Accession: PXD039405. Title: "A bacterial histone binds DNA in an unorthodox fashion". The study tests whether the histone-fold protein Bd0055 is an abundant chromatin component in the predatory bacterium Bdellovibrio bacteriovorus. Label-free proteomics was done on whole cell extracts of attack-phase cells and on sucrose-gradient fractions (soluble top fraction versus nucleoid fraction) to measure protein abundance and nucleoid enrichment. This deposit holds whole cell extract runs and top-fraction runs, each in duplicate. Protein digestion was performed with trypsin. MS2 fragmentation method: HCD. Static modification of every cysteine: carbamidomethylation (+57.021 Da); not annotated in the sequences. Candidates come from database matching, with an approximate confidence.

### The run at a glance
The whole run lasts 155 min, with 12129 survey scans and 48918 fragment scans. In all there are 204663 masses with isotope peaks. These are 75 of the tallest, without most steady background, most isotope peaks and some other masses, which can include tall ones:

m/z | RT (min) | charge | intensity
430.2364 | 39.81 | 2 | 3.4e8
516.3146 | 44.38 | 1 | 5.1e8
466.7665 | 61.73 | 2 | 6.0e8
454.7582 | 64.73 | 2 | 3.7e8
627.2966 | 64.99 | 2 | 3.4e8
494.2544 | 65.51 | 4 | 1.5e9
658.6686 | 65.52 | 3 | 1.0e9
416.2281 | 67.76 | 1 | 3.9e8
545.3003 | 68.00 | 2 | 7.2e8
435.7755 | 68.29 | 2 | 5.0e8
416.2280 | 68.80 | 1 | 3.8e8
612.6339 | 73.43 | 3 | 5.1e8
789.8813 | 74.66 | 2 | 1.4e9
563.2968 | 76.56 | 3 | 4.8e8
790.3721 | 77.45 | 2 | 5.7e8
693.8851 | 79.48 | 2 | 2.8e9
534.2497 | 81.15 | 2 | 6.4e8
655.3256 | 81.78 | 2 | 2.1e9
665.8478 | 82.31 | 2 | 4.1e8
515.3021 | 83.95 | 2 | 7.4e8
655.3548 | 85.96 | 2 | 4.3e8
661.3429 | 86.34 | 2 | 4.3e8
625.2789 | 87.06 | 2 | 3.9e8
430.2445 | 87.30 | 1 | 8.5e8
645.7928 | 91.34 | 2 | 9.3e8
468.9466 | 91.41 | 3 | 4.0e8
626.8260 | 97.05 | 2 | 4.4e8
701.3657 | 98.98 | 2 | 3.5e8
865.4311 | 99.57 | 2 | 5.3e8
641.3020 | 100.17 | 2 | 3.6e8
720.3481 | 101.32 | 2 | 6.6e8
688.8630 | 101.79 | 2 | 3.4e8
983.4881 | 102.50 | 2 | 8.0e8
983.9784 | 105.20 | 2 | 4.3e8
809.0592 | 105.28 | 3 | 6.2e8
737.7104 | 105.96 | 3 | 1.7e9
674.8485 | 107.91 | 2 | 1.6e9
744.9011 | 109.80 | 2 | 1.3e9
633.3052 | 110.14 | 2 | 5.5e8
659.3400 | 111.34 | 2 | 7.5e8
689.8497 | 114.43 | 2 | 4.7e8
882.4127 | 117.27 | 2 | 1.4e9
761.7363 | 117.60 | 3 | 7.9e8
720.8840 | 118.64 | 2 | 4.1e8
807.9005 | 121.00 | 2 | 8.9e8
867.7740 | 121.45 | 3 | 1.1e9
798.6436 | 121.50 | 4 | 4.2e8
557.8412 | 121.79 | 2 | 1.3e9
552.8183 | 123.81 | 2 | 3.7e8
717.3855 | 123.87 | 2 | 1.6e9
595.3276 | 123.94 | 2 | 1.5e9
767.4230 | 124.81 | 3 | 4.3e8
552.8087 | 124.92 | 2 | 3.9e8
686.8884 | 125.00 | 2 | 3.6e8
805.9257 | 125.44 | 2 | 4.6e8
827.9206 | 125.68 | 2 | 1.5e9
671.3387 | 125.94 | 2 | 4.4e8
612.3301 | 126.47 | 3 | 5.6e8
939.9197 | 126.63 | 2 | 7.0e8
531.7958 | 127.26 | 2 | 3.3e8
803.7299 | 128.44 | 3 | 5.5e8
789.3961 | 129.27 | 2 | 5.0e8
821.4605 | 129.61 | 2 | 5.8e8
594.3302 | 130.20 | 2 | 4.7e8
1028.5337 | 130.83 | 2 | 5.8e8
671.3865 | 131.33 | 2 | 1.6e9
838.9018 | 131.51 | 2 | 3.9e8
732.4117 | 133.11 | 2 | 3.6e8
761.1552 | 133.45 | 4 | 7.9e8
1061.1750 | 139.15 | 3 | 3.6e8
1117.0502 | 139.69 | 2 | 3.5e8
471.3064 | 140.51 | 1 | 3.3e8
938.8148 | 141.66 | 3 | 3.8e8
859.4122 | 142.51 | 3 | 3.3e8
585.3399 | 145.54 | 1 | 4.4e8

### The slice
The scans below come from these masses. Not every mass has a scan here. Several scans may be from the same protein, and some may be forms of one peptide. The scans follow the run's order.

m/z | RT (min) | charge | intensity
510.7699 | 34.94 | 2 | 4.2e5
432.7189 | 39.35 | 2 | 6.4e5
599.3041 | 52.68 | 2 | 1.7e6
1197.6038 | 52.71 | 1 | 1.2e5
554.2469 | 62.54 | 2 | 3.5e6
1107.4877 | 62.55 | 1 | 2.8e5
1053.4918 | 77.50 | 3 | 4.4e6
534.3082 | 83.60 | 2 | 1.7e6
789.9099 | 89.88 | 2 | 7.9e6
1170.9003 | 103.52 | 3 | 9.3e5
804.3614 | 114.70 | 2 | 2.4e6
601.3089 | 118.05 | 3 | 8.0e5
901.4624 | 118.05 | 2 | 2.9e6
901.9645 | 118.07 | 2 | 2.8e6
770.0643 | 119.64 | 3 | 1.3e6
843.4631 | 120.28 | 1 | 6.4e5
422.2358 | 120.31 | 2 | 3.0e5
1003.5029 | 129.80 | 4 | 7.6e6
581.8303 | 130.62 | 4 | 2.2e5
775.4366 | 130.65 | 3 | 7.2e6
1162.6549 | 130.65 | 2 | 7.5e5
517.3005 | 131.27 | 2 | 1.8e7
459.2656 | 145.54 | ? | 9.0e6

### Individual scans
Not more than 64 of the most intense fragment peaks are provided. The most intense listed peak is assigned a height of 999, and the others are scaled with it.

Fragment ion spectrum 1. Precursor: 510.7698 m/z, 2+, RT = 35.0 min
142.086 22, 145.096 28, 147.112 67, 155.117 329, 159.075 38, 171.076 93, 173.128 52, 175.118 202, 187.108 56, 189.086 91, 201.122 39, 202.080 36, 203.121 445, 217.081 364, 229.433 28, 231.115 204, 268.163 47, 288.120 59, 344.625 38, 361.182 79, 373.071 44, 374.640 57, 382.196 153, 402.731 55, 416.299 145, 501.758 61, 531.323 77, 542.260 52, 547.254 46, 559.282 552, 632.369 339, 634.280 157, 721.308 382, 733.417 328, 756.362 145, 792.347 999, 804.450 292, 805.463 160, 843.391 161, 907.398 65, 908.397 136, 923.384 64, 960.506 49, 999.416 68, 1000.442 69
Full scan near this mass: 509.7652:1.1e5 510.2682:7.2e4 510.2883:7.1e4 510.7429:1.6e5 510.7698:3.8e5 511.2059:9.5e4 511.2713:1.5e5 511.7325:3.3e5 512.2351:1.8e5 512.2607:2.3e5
Rank 1: TDATTDLKR
Reliability: 99%
From: Hypothetical transmembrane ptotein yneE (yneE, Q6MLK6)
What each peak is: [(175.118, "y1"), (189.086, "a2"), (217.081, "b2"), (288.120, "b3"), (402.731, "y7 2+"), (416.299, "y3"), (501.758, "precursor-H2O 2+"), (531.323, "y4"), (632.369, "y5"), (733.417, "y6"), (804.450, "y7")]

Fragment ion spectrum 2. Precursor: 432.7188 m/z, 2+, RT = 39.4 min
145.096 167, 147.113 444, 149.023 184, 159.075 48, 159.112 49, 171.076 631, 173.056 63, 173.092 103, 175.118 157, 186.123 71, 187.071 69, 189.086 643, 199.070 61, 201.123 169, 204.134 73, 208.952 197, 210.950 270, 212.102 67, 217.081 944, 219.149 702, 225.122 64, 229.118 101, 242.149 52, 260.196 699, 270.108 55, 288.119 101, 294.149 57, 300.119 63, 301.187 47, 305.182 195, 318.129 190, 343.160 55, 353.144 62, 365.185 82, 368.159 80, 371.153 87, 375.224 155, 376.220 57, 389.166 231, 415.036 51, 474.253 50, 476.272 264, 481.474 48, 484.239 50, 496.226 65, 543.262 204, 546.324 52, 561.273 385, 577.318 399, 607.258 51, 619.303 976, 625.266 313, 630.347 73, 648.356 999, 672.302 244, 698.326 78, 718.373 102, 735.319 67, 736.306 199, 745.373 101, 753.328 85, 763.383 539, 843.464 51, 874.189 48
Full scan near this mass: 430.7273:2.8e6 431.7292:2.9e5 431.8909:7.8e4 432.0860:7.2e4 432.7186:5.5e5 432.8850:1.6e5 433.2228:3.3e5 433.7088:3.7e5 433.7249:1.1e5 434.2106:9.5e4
Relative to scan 1, the neutral mass is about 156.10 Da lighter. Shared peaks include scan 1's b2 and b3. Moved by the same mass: scan 1's y3 to 260.196 (y2 here), y4 to 375.224 (y3 here), y5 to 476.272 (y4 here), y6 to 577.318 (y5 here), y7 to 648.356 (y6 here).
Rank 1: TDATTDLK
Reliability: 99%
From: Hypothetical transmembrane ptotein yneE (yneE, Q6MLK6)
What each peak is: [(145.096, "internal AT-CO"), (147.113, "y1"), (159.075, "internal DA-CO"), (173.092, "internal AT"), (187.071, "internal DA"), (189.086, "a2"), (199.070, "b2-H2O"), (201.123, "internal DL-CO"), (217.081, "b2"), (229.118, "internal DL"), (260.196, "y2"), (270.108, "b3-H2O"), (288.119, "b3"), (300.119, "internal TTD-H2O"), (318.129, "internal TTD"), (371.153, "b4-H2O"), (375.224, "y3"), (389.166, "b4"), (476.272, "y4"), (577.318, "y5"), (630.347, "y6-H2O"), (648.356, "y6"), (745.373, "y7-H2O"), (763.383, "y7")]
Probable second peptide in the scan: LQEMAM[+15.9949]K (2+), giving b2 242.149, y2 294.149, y3 365.185, y4 496.226, y5 625.266, y6 753.328

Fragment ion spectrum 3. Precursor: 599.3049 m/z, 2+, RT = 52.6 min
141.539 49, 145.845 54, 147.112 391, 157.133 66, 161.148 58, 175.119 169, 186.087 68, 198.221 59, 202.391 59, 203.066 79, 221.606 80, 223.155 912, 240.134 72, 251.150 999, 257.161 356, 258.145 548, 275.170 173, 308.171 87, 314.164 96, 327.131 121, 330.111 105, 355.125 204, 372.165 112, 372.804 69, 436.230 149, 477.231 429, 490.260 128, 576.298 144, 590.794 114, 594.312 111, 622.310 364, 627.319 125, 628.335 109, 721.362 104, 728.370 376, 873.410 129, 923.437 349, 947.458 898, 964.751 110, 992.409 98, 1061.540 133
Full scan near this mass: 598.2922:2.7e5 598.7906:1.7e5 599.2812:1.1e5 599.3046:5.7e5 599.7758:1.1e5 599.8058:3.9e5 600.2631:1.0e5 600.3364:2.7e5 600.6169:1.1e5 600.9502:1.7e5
Rank 1: HLGQWVSDQK
Reliability: 99%
From: Hypothetical transmembrane ptotein yneE (yneE, Q6MLK6)
What each peak is: [(147.112, "y1"), (186.087, "internal GQ"), (203.066, "internal SD"), (223.155, "a2"), (251.150, "b2"), (257.161, "y2-H2O"), (258.145, "y2-NH3"), (275.170, "y2"), (308.171, "b3"), (372.165, "internal GQW"), (436.230, "b4"), (477.231, "y4"), (576.298, "y5"), (590.794, "precursor-NH3 2+"), (594.312, "a5"), (622.310, "b5"), (873.410, "y7-NH3"), (923.437, "b8"), (947.458, "y8")]

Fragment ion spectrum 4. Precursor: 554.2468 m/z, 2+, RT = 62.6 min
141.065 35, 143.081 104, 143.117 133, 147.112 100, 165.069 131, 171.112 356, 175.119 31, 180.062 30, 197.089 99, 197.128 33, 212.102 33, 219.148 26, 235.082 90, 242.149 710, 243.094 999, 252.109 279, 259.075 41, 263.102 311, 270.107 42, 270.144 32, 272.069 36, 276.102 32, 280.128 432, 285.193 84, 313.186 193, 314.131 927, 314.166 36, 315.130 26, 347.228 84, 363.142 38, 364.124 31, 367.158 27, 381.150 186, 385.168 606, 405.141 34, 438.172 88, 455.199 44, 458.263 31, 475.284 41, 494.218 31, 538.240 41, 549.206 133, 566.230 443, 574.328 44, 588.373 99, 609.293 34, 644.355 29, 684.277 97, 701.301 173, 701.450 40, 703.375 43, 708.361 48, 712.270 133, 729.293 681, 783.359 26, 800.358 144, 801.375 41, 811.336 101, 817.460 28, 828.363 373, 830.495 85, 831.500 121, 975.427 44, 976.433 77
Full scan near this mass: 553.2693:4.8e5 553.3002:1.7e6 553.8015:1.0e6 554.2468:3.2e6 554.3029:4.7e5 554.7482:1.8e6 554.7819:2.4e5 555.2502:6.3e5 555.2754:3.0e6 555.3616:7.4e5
Rank 1: NHEGQYVFN
Reliability: 99%
From: Hypothetical transmembrane ptotein yneE (yneE, Q6MLK6)
What each peak is: [(235.082, "b2-NH3"), (252.109, "b2"), (263.102, "y2-NH3"), (280.128, "y2"), (315.130, "internal EGQ"), (363.142, "b3-H2O"), (364.124, "b3-NH3"), (381.150, "b3"), (438.172, "b4"), (549.206, "b5-NH3"), (566.230, "b5"), (701.301, "a6"), (712.270, "b6-NH3"), (729.293, "b6"), (811.336, "b7-NH3"), (828.363, "b7"), (975.427, "b8")]
Probable second peptide in the scan: M[+15.9949]QEILQTVK (2+), giving y1 147.112, b2 276.102, y3 347.228, b3 405.141, y4 475.284, y5 588.373, y6 701.450, y7 830.495

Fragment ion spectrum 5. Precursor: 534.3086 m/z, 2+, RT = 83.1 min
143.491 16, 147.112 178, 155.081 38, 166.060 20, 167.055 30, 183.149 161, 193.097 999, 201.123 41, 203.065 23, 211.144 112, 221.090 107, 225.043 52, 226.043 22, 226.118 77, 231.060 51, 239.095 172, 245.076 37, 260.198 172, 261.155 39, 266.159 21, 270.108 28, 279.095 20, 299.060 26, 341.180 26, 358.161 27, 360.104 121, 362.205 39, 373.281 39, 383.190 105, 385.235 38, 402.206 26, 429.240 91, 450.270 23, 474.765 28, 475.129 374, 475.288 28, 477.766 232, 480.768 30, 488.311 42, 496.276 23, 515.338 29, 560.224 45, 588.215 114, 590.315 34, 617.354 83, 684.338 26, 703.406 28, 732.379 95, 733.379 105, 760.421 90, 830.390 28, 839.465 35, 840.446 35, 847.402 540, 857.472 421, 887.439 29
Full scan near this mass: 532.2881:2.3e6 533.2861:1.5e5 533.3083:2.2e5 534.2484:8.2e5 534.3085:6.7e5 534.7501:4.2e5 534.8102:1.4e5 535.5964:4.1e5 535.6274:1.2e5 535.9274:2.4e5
Rank 1: LPPGIDITNK
Reliability: 99%
From: Lipoprotein (Bd2870, Q6MJB1)
What each peak is: [(147.112, "y1"), (183.149, "a2"), (211.144, "b2"), (261.155, "y2"), (362.205, "y3"), (383.190, "internal PGID"), (429.240, "y8 2+"), (475.288, "y4"), (477.766, "y9 2+"), (496.276, "internal PGIDI"), (590.315, "y5"), (760.421, "y7"), (839.465, "y8-H2O"), (840.446, "y8-NH3"), (857.472, "y8")]
Probable second peptide in the scan: GYDDEDILK (2+), giving b2 221.090, y2 260.198, y3 373.281, y4 488.311, y5 617.354, y6 732.379, y7 847.402

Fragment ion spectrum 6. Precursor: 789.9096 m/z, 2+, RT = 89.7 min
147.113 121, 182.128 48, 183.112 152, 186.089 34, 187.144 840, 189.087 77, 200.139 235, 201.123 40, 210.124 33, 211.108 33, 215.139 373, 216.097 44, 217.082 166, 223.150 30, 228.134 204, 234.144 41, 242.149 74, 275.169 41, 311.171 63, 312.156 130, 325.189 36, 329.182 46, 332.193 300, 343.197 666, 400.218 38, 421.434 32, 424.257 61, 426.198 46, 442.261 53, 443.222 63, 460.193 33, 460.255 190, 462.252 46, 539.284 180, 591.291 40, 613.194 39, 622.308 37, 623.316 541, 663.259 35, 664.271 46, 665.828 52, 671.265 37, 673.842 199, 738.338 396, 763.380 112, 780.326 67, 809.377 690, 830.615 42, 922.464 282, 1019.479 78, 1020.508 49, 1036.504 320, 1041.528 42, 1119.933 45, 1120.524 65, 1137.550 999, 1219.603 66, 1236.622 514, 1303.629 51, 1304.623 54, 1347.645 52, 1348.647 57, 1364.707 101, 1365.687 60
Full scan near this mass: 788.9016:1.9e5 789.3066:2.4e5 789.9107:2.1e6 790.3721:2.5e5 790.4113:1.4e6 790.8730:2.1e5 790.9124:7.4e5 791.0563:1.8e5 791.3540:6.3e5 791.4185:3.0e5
Rank 1: TLQVTNLADYQGQK
Reliability: 99%
From: Lipoprotein (Bd2870, Q6MJB1)
What each peak is: [(147.113, "y1"), (183.112, "internal VT-H2O"), (186.089, "internal QG"), (187.144, "a2"), (200.139, "internal QV-CO"), (201.123, "internal VT"), (215.139, "b2"), (216.097, "internal TN"), (228.134, "internal QV"), (242.149, "internal LQ"), (275.169, "y2"), (311.171, "internal QVT-H2O"), (325.189, "b3-H2O"), (329.182, "internal QVT"), (332.193, "y3"), (343.197, "b3"), (400.218, "internal TNLA"), (424.257, "b4-H2O"), (442.261, "b4"), (443.222, "y4-NH3"), (460.255, "y4"), (623.316, "y5"), (673.842, "y12-H2O 2+"), (738.338, "y6"), (809.377, "y7"), (922.464, "y8"), (1019.479, "y9-NH3"), (1036.504, "y9"), (1120.524, "y10-NH3"), (1137.550, "y10"), (1219.603, "y11-NH3"), (1236.622, "y11"), (1347.645, "y12-NH3"), (1348.647, "y12-NH3 M+1")]

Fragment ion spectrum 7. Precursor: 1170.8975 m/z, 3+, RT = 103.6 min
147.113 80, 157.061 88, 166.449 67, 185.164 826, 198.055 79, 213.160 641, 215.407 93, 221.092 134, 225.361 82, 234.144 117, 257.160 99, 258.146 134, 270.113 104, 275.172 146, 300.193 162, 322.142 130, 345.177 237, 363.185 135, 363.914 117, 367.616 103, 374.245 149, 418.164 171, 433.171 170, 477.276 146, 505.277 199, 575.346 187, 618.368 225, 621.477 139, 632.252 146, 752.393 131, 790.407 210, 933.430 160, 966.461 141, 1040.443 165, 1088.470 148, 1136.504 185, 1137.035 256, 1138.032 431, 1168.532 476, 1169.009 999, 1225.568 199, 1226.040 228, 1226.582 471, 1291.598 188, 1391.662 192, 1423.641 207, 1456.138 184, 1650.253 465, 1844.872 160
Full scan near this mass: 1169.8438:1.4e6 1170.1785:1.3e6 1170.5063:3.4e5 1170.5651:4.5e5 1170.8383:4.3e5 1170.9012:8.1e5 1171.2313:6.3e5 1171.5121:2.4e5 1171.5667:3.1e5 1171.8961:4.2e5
Rank 1: IVSSGGEVTVATHPSGWQM[+15.9949]TGSVGSQYGDIMVQK selected as M+1
Reliability: 65%
Lower-ranked matches: IVSSGGEVTVATHPSGWQM[+15.9949]TGSVGSQ[+0.9840]YGDIMVQK [15%]; something else [20%]
The 1 Da shift has two readings: isotope or deamidation.
From: Lipoprotein (Bd2870, Q6MJB1)
What each peak is, taking the likeliest candidate: [(147.113, "y1"), (185.164, "a2"), (213.160, "b2"), (257.160, "y2-H2O"), (258.146, "y2-NH3"), (275.172, "y2"), (300.193, "b3"), (345.177, "internal TGSV"), (374.245, "y3"), (505.277, "y4"), (618.368, "y5"), (790.407, "y7"), (1136.504, "y21 2+"), (1225.568, "y11"), (1226.582, "y11 M+1"), (1844.872, "y17")]

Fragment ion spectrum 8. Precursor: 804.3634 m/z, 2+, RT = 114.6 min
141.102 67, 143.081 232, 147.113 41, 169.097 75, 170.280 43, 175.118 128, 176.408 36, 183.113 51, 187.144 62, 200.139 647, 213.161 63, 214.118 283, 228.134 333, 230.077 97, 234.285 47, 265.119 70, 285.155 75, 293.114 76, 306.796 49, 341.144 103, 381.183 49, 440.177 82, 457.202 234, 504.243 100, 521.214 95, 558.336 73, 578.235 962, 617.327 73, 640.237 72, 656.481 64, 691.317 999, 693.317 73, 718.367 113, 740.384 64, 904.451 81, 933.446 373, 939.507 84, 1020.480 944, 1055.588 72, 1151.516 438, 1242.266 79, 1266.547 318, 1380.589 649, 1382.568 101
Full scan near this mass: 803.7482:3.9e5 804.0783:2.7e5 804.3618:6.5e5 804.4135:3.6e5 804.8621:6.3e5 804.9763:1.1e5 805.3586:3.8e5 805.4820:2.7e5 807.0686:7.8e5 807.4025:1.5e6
Rank 1: NLNDMSEILGGCER
Reliability: 99%
From: Hypothetical transmembrane ptotein yneE (yneE, Q6MLK6)
What each peak is: [(175.118, "y1"), (200.139, "a2"), (228.134, "b2"), (230.077, "internal ND"), (440.177, "b4-NH3"), (457.202, "b4"), (521.214, "y4"), (578.235, "y5"), (691.317, "y6"), (933.446, "y8"), (1020.480, "y9"), (1151.516, "y10"), (1266.547, "y11"), (1380.589, "y12")]

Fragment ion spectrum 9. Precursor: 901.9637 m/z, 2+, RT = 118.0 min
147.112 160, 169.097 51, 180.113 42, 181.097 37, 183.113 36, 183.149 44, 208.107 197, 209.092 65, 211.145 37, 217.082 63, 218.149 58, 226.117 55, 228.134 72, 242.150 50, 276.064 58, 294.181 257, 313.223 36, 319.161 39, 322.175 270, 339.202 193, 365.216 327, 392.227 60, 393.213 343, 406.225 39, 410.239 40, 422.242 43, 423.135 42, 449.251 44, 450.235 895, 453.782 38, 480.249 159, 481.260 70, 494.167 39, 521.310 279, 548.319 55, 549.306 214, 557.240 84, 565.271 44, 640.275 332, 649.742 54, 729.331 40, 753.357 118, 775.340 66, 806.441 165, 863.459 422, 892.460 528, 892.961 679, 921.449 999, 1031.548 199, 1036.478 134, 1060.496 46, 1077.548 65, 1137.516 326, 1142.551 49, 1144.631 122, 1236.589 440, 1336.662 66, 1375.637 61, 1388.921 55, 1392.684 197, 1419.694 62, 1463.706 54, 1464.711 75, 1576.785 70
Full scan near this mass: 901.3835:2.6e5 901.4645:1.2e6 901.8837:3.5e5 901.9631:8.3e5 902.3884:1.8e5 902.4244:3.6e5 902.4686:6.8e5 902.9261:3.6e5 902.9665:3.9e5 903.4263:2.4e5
Rank 1: QPIAGVVTDPAICDFAK selected as M+1
Reliability: 99%
From: Lipoprotein (Bd2870, Q6MJB1)
What each peak is: [(147.112, "y1"), (169.097, "internal PA"), (183.149, "internal PI-CO"), (208.107, "b2-H2O"), (209.092, "b2-NH3"), (211.145, "internal PI"), (217.082, "internal TD"), (218.149, "y2"), (226.117, "b2"), (228.134, "internal AGV"), (242.150, "internal IAG"), (276.064, "internal CD"), (322.175, "b3-NH3"), (339.202, "b3"), (365.216, "y3"), (392.227, "b4-H2O"), (393.213, "b4-NH3"), (410.239, "b4"), (423.135, "internal CDF"), (449.251, "b5-H2O"), (450.235, "b5-NH3"), (480.249, "y4"), (494.167, "internal CDFA"), (548.319, "b6-H2O"), (549.306, "b6-NH3"), (557.240, "internal PAICD"), (640.275, "y5"), (753.357, "y6"), (863.459, "b9-H2O"), (892.460, "precursor-H2O 2+"), (892.961, "precursor-H2O 2+ M+1"), (921.449, "y8"), (1031.548, "b11-H2O"), (1036.478, "y9"), (1137.516, "y10"), (1144.631, "b12-H2O"), (1236.589, "y11"), (1375.637, "y13-NH3"), (1392.684, "y13"), (1419.694, "b14-H2O"), (1463.706, "y14"), (1464.711, "y14 M+1"), (1576.785, "y15")]

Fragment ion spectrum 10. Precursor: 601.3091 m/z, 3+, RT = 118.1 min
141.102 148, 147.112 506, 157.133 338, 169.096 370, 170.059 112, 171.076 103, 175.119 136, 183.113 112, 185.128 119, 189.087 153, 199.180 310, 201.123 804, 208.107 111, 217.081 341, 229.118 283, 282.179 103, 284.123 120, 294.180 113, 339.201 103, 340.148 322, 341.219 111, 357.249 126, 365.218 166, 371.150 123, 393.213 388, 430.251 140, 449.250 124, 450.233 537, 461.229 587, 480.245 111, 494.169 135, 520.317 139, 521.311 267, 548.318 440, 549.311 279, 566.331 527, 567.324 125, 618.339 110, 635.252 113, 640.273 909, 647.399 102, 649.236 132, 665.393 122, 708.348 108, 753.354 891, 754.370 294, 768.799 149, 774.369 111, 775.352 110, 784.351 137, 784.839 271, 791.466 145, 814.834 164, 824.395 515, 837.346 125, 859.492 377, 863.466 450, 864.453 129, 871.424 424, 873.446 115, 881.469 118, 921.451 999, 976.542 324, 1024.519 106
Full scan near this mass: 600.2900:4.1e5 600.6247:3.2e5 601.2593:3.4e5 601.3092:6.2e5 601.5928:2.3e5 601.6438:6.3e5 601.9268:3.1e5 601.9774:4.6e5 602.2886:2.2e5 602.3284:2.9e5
Rank 1: QPIAGVVTDPAICDFAK
Reliability: 99%
From: Lipoprotein (Bd2870, Q6MJB1)
What each peak is: [(141.102, "internal PA-CO"), (147.112, "y1"), (157.133, "internal IA-CO"), (169.096, "internal PA"), (183.113, "y3 2+"), (185.128, "internal IA"), (189.087, "internal TD-CO"), (201.123, "y2-NH3"), (208.107, "b2-H2O"), (217.081, "internal TD"), (282.179, "internal PIA"), (284.123, "internal DPA"), (339.201, "b3"), (341.219, "internal IAGV"), (365.218, "y3"), (393.213, "b4-NH3"), (449.250, "b5-H2O"), (450.233, "b5-NH3"), (461.229, "y8 2+"), (480.245, "y4"), (494.169, "internal CDFA"), (548.318, "b6-H2O"), (566.331, "b6"), (640.273, "y5"), (665.393, "b7"), (753.354, "y6"), (824.395, "y7"), (863.466, "b9-H2O"), (864.453, "b9-NH3"), (881.469, "b9"), (921.451, "y8")]

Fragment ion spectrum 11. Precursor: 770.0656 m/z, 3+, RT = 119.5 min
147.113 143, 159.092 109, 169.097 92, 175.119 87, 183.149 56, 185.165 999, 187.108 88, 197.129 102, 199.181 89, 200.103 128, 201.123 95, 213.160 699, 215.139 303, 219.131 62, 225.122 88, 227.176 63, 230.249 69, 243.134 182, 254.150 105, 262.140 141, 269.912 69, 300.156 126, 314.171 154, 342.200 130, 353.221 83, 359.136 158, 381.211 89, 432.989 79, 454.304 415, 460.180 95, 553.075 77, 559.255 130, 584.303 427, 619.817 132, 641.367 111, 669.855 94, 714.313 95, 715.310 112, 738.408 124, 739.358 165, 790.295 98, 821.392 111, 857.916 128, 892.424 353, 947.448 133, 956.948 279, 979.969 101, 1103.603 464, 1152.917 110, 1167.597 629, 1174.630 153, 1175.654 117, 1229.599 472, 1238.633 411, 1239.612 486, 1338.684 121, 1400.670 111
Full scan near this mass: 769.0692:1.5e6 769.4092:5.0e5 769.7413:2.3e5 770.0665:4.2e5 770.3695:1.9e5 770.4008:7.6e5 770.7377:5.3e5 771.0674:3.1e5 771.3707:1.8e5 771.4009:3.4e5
Rank 1: VLEATGWDVVAPANFHM[+15.9949]PPLK
Reliability: 90%
From: PA14 domain-containing protein (Bd3184, Q6MIH4)
What each peak is: [(147.113, "y1"), (159.092, "imm(W)"), (185.165, "a2"), (213.160, "b2"), (314.171, "internal LEA"), (342.200, "b3"), (359.136, "internal GWD"), (454.304, "y4"), (460.180, "internal TGWD"), (584.303, "y10 2+"), (619.817, "y11 2+"), (738.408, "y6"), (1103.603, "y10-CH4SO"), (1167.597, "y10"), (1174.630, "y11-CH4SO"), (1238.633, "b12")]

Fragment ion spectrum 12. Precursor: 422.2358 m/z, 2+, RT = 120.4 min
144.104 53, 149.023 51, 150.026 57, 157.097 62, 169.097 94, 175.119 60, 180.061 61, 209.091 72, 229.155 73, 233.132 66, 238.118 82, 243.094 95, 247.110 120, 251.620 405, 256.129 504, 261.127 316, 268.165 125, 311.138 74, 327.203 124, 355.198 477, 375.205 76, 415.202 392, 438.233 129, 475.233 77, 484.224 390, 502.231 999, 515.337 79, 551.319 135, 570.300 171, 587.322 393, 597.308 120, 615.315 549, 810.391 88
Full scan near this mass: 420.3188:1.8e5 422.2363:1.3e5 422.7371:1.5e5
Rank 1: SPAVM[+15.9949]LLP
Reliability: 98%
From: PA14 domain-containing protein (Bd3184, Q6MIH4)
What each peak is: [(157.097, "a2"), (169.097, "internal PA"), (229.155, "y2"), (233.132, "internal M[+15.9949]L-CO"), (238.118, "b3-H2O"), (247.110, "internal VM[+15.9949]"), (256.129, "b3"), (261.127, "internal M[+15.9949]L"), (268.165, "internal PAV"), (327.203, "a4"), (355.198, "b4"), (415.202, "internal PAVM[+15.9949]"), (438.233, "b5-CH4SO"), (484.224, "b5-H2O"), (502.231, "b5"), (551.319, "b6-CH4SO"), (587.322, "a6"), (597.308, "b6-H2O"), (615.315, "b6")]

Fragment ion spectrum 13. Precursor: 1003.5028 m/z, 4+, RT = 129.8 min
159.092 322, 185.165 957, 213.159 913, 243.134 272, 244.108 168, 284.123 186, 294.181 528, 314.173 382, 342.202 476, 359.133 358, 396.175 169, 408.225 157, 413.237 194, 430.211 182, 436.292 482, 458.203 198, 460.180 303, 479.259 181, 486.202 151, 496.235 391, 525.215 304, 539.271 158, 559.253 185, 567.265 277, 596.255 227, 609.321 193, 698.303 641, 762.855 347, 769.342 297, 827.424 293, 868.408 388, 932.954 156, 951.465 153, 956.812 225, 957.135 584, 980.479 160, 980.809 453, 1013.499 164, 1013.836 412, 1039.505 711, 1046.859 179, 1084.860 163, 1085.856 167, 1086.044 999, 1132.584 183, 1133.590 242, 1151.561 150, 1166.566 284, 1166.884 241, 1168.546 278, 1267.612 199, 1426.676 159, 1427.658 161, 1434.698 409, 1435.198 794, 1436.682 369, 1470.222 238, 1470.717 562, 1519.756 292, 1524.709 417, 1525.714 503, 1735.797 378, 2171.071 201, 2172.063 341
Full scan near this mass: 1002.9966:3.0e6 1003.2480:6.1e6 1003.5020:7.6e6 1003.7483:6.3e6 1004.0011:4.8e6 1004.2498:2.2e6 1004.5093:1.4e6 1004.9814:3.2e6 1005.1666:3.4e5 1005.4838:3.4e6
Rank 1: VLEATGWDVVAPANFHMPPLKPNPCVEPDFAISDFK selected as M+2
Reliability: 98%
From: PA14 domain-containing protein (Bd3184, Q6MIH4)
What each peak is: [(159.092, "imm(W)"), (185.165, "a2"), (213.159, "b2"), (243.134, "internal LE"), (244.108, "internal GW"), (294.181, "y2"), (314.173, "internal LEA"), (342.202, "b3"), (359.133, "internal GWD"), (413.237, "b4"), (436.292, "internal PPLK"), (458.203, "internal GWDV"), (460.180, "internal TGWD"), (486.202, "internal PCVE"), (496.235, "y4"), (567.265, "internal PANFH"), (609.321, "y5"), (698.303, "internal PANFHM"), (762.855, "y13 2+"), (827.424, "y7"), (868.408, "y15 2+"), (956.812, "y25 3+"), (980.479, "y26 3+"), (980.809, "y26 3+ M+1"), (1013.499, "y27 3+"), (1013.836, "y27 3+ M+1"), (1039.505, "y9"), (1084.860, "y29 3+"), (1086.044, "y19 2+"), (1151.561, "y20 2+"), (1168.546, "y10"), (1267.612, "y11"), (1427.658, "y12"), (1434.698, "y25 2+"), (1435.198, "y25 2+ M+1"), (1470.222, "y26 2+"), (1470.717, "y26 2+ M+1"), (1519.756, "y27 2+"), (1524.709, "y13"), (1525.714, "y13 M+1"), (1735.797, "y15"), (2171.071, "y19"), (2172.063, "y19 M+1")]

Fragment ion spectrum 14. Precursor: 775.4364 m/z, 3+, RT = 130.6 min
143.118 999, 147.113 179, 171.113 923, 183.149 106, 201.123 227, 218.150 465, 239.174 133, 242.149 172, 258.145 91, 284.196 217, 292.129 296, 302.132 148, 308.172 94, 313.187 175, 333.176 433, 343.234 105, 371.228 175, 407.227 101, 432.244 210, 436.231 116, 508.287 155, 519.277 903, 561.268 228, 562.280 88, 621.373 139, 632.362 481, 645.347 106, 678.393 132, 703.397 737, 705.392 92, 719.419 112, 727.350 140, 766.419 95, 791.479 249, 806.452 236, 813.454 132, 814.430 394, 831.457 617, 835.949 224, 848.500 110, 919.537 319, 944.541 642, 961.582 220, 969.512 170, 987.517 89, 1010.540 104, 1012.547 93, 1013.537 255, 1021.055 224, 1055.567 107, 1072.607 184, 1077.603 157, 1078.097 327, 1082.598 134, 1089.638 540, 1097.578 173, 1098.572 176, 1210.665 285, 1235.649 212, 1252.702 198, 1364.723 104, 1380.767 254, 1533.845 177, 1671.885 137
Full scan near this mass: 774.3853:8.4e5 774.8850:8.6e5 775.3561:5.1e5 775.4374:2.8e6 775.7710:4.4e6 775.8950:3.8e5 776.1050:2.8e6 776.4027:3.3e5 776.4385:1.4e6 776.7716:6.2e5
Rank 1: AVLSGLIHGLQYQIQAISVDAK
Reliability: 99%
From: PA14 domain-containing protein (Bd3184, Q6MIH4)
What each peak is: [(143.118, "a2"), (147.113, "y1"), (171.113, "b2"), (201.123, "y2-NH3"), (218.150, "y2"), (242.149, "internal LQ"), (258.145, "internal LSG"), (284.196, "b3"), (292.129, "internal QY"), (302.132, "internal SVD"), (308.172, "y6-NH3 2+"), (313.187, "internal IQA"), (333.176, "y3"), (343.234, "a4"), (371.228, "b4"), (407.227, "y8-H2O 2+"), (432.244, "y4"), (436.231, "internal HGLQ"), (519.277, "y5"), (632.362, "y6"), (703.397, "y7"), (791.479, "b8"), (813.454, "y8-H2O"), (814.430, "y8-NH3"), (831.457, "y8"), (835.949, "y15 2+"), (848.500, "b9"), (944.541, "y9"), (961.582, "b10"), (1012.547, "y19-NH3 2+"), (1021.055, "y19 2+"), (1055.567, "y10-NH3"), (1072.607, "y10"), (1077.603, "y20 2+"), (1078.097, "y20 2+ M+1"), (1089.638, "b11"), (1235.649, "y11"), (1252.702, "b12"), (1380.767, "b13")]

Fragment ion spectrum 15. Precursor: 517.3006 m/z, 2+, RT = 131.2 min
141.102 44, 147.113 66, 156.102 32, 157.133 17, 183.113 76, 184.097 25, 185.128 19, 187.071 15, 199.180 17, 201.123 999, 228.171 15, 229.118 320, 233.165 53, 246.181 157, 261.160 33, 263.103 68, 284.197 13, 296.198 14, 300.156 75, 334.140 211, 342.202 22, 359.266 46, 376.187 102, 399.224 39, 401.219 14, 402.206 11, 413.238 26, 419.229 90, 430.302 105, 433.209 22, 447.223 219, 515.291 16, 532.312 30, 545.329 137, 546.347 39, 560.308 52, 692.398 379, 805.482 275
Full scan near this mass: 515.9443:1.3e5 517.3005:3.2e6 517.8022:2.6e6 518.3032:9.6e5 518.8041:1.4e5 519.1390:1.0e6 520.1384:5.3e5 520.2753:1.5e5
Rank 1: DLLFDAIVK
Reliability: 99%
From: Lipoprotein (Bd2870, Q6MJB1)
What each peak is: [(147.113, "y1"), (157.133, "internal AI-CO"), (185.128, "internal AI"), (187.071, "internal DA"), (201.123, "a2"), (228.171, "y2-H2O"), (229.118, "b2"), (233.165, "internal LF-CO"), (246.181, "y2"), (261.160, "internal LF"), (263.103, "internal FD"), (284.197, "internal AIV"), (300.156, "internal DAI"), (334.140, "internal FDA"), (342.202, "b3"), (359.266, "y3"), (376.187, "internal LFD"), (399.224, "internal DAIV"), (430.302, "y4"), (447.223, "internal LFDA"), (545.329, "y5"), (692.398, "y6"), (805.482, "y7")]

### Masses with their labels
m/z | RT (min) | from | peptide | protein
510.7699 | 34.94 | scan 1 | TDATTDLKR | yneE
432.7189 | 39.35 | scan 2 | TDATTDLK | yneE
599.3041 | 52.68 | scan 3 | HLGQWVSDQK | yneE
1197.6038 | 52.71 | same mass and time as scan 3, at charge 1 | HLGQWVSDQK | yneE
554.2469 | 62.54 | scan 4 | NHEGQYVFN | yneE
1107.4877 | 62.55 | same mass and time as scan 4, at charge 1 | NHEGQYVFN | yneE
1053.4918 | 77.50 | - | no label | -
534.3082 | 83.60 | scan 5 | LPPGIDITNK | Lipoprotein (Q6MJB1)
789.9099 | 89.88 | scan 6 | TLQVTNLADYQGQK | Lipoprotein (Q6MJB1)
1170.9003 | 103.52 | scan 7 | IVSSGGEVTVATHPSGWQM[+15.9949]TGSVGSQYGDIMVQK selected as M+1 (uncertain) | Lipoprotein (Q6MJB1)
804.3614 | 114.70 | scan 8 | NLNDMSEILGGCER | yneE
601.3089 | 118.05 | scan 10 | QPIAGVVTDPAICDFAK | Lipoprotein (Q6MJB1)
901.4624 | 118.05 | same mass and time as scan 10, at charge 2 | QPIAGVVTDPAICDFAK | Lipoprotein (Q6MJB1)
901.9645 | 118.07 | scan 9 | QPIAGVVTDPAICDFAK selected as M+1 | Lipoprotein (Q6MJB1)
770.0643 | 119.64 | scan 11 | VLEATGWDVVAPANFHM[+15.9949]PPLK | PA14 domain-containing protein (Q6MIH4)
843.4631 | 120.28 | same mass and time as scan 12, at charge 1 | SPAVM[+15.9949]LLP | PA14 domain-containing protein (Q6MIH4)
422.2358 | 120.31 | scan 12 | SPAVM[+15.9949]LLP | PA14 domain-containing protein (Q6MIH4)
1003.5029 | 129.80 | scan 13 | VLEATGWDVVAPANFHMPPLKPNPCVEPDFAISDFK selected as M+2 | PA14 domain-containing protein (Q6MIH4)
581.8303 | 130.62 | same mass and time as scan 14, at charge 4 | AVLSGLIHGLQYQIQAISVDAK | PA14 domain-containing protein (Q6MIH4)
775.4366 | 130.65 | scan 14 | AVLSGLIHGLQYQIQAISVDAK | PA14 domain-containing protein (Q6MIH4)
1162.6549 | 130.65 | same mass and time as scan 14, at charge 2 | AVLSGLIHGLQYQIQAISVDAK | PA14 domain-containing protein (Q6MIH4)
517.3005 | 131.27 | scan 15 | DLLFDAIVK | Lipoprotein (Q6MJB1)
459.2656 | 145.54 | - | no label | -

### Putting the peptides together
- Scans 1, 2, 3, 4 and 8: 5 peptides of Hypothetical transmembrane ptotein yneE (yneE, Q6MLK6). These scans cover residues 140-148, 170-179, 195-208 and 302-310 of its 310 residues.
- Scans 5, 6, 7, 9, 10 and 15: 5 peptides of Lipoprotein (Bd2870, Q6MJB1). These scans cover residues 36-62, 135-157 and 162-195 of its 210 residues.
- Scans 11, 12, 13 and 14: 4 peptides of PA14 domain-containing protein (Bd3184, Q6MIH4). These scans cover residues 275-310, 358-379 and 385-392 of its 392 residues.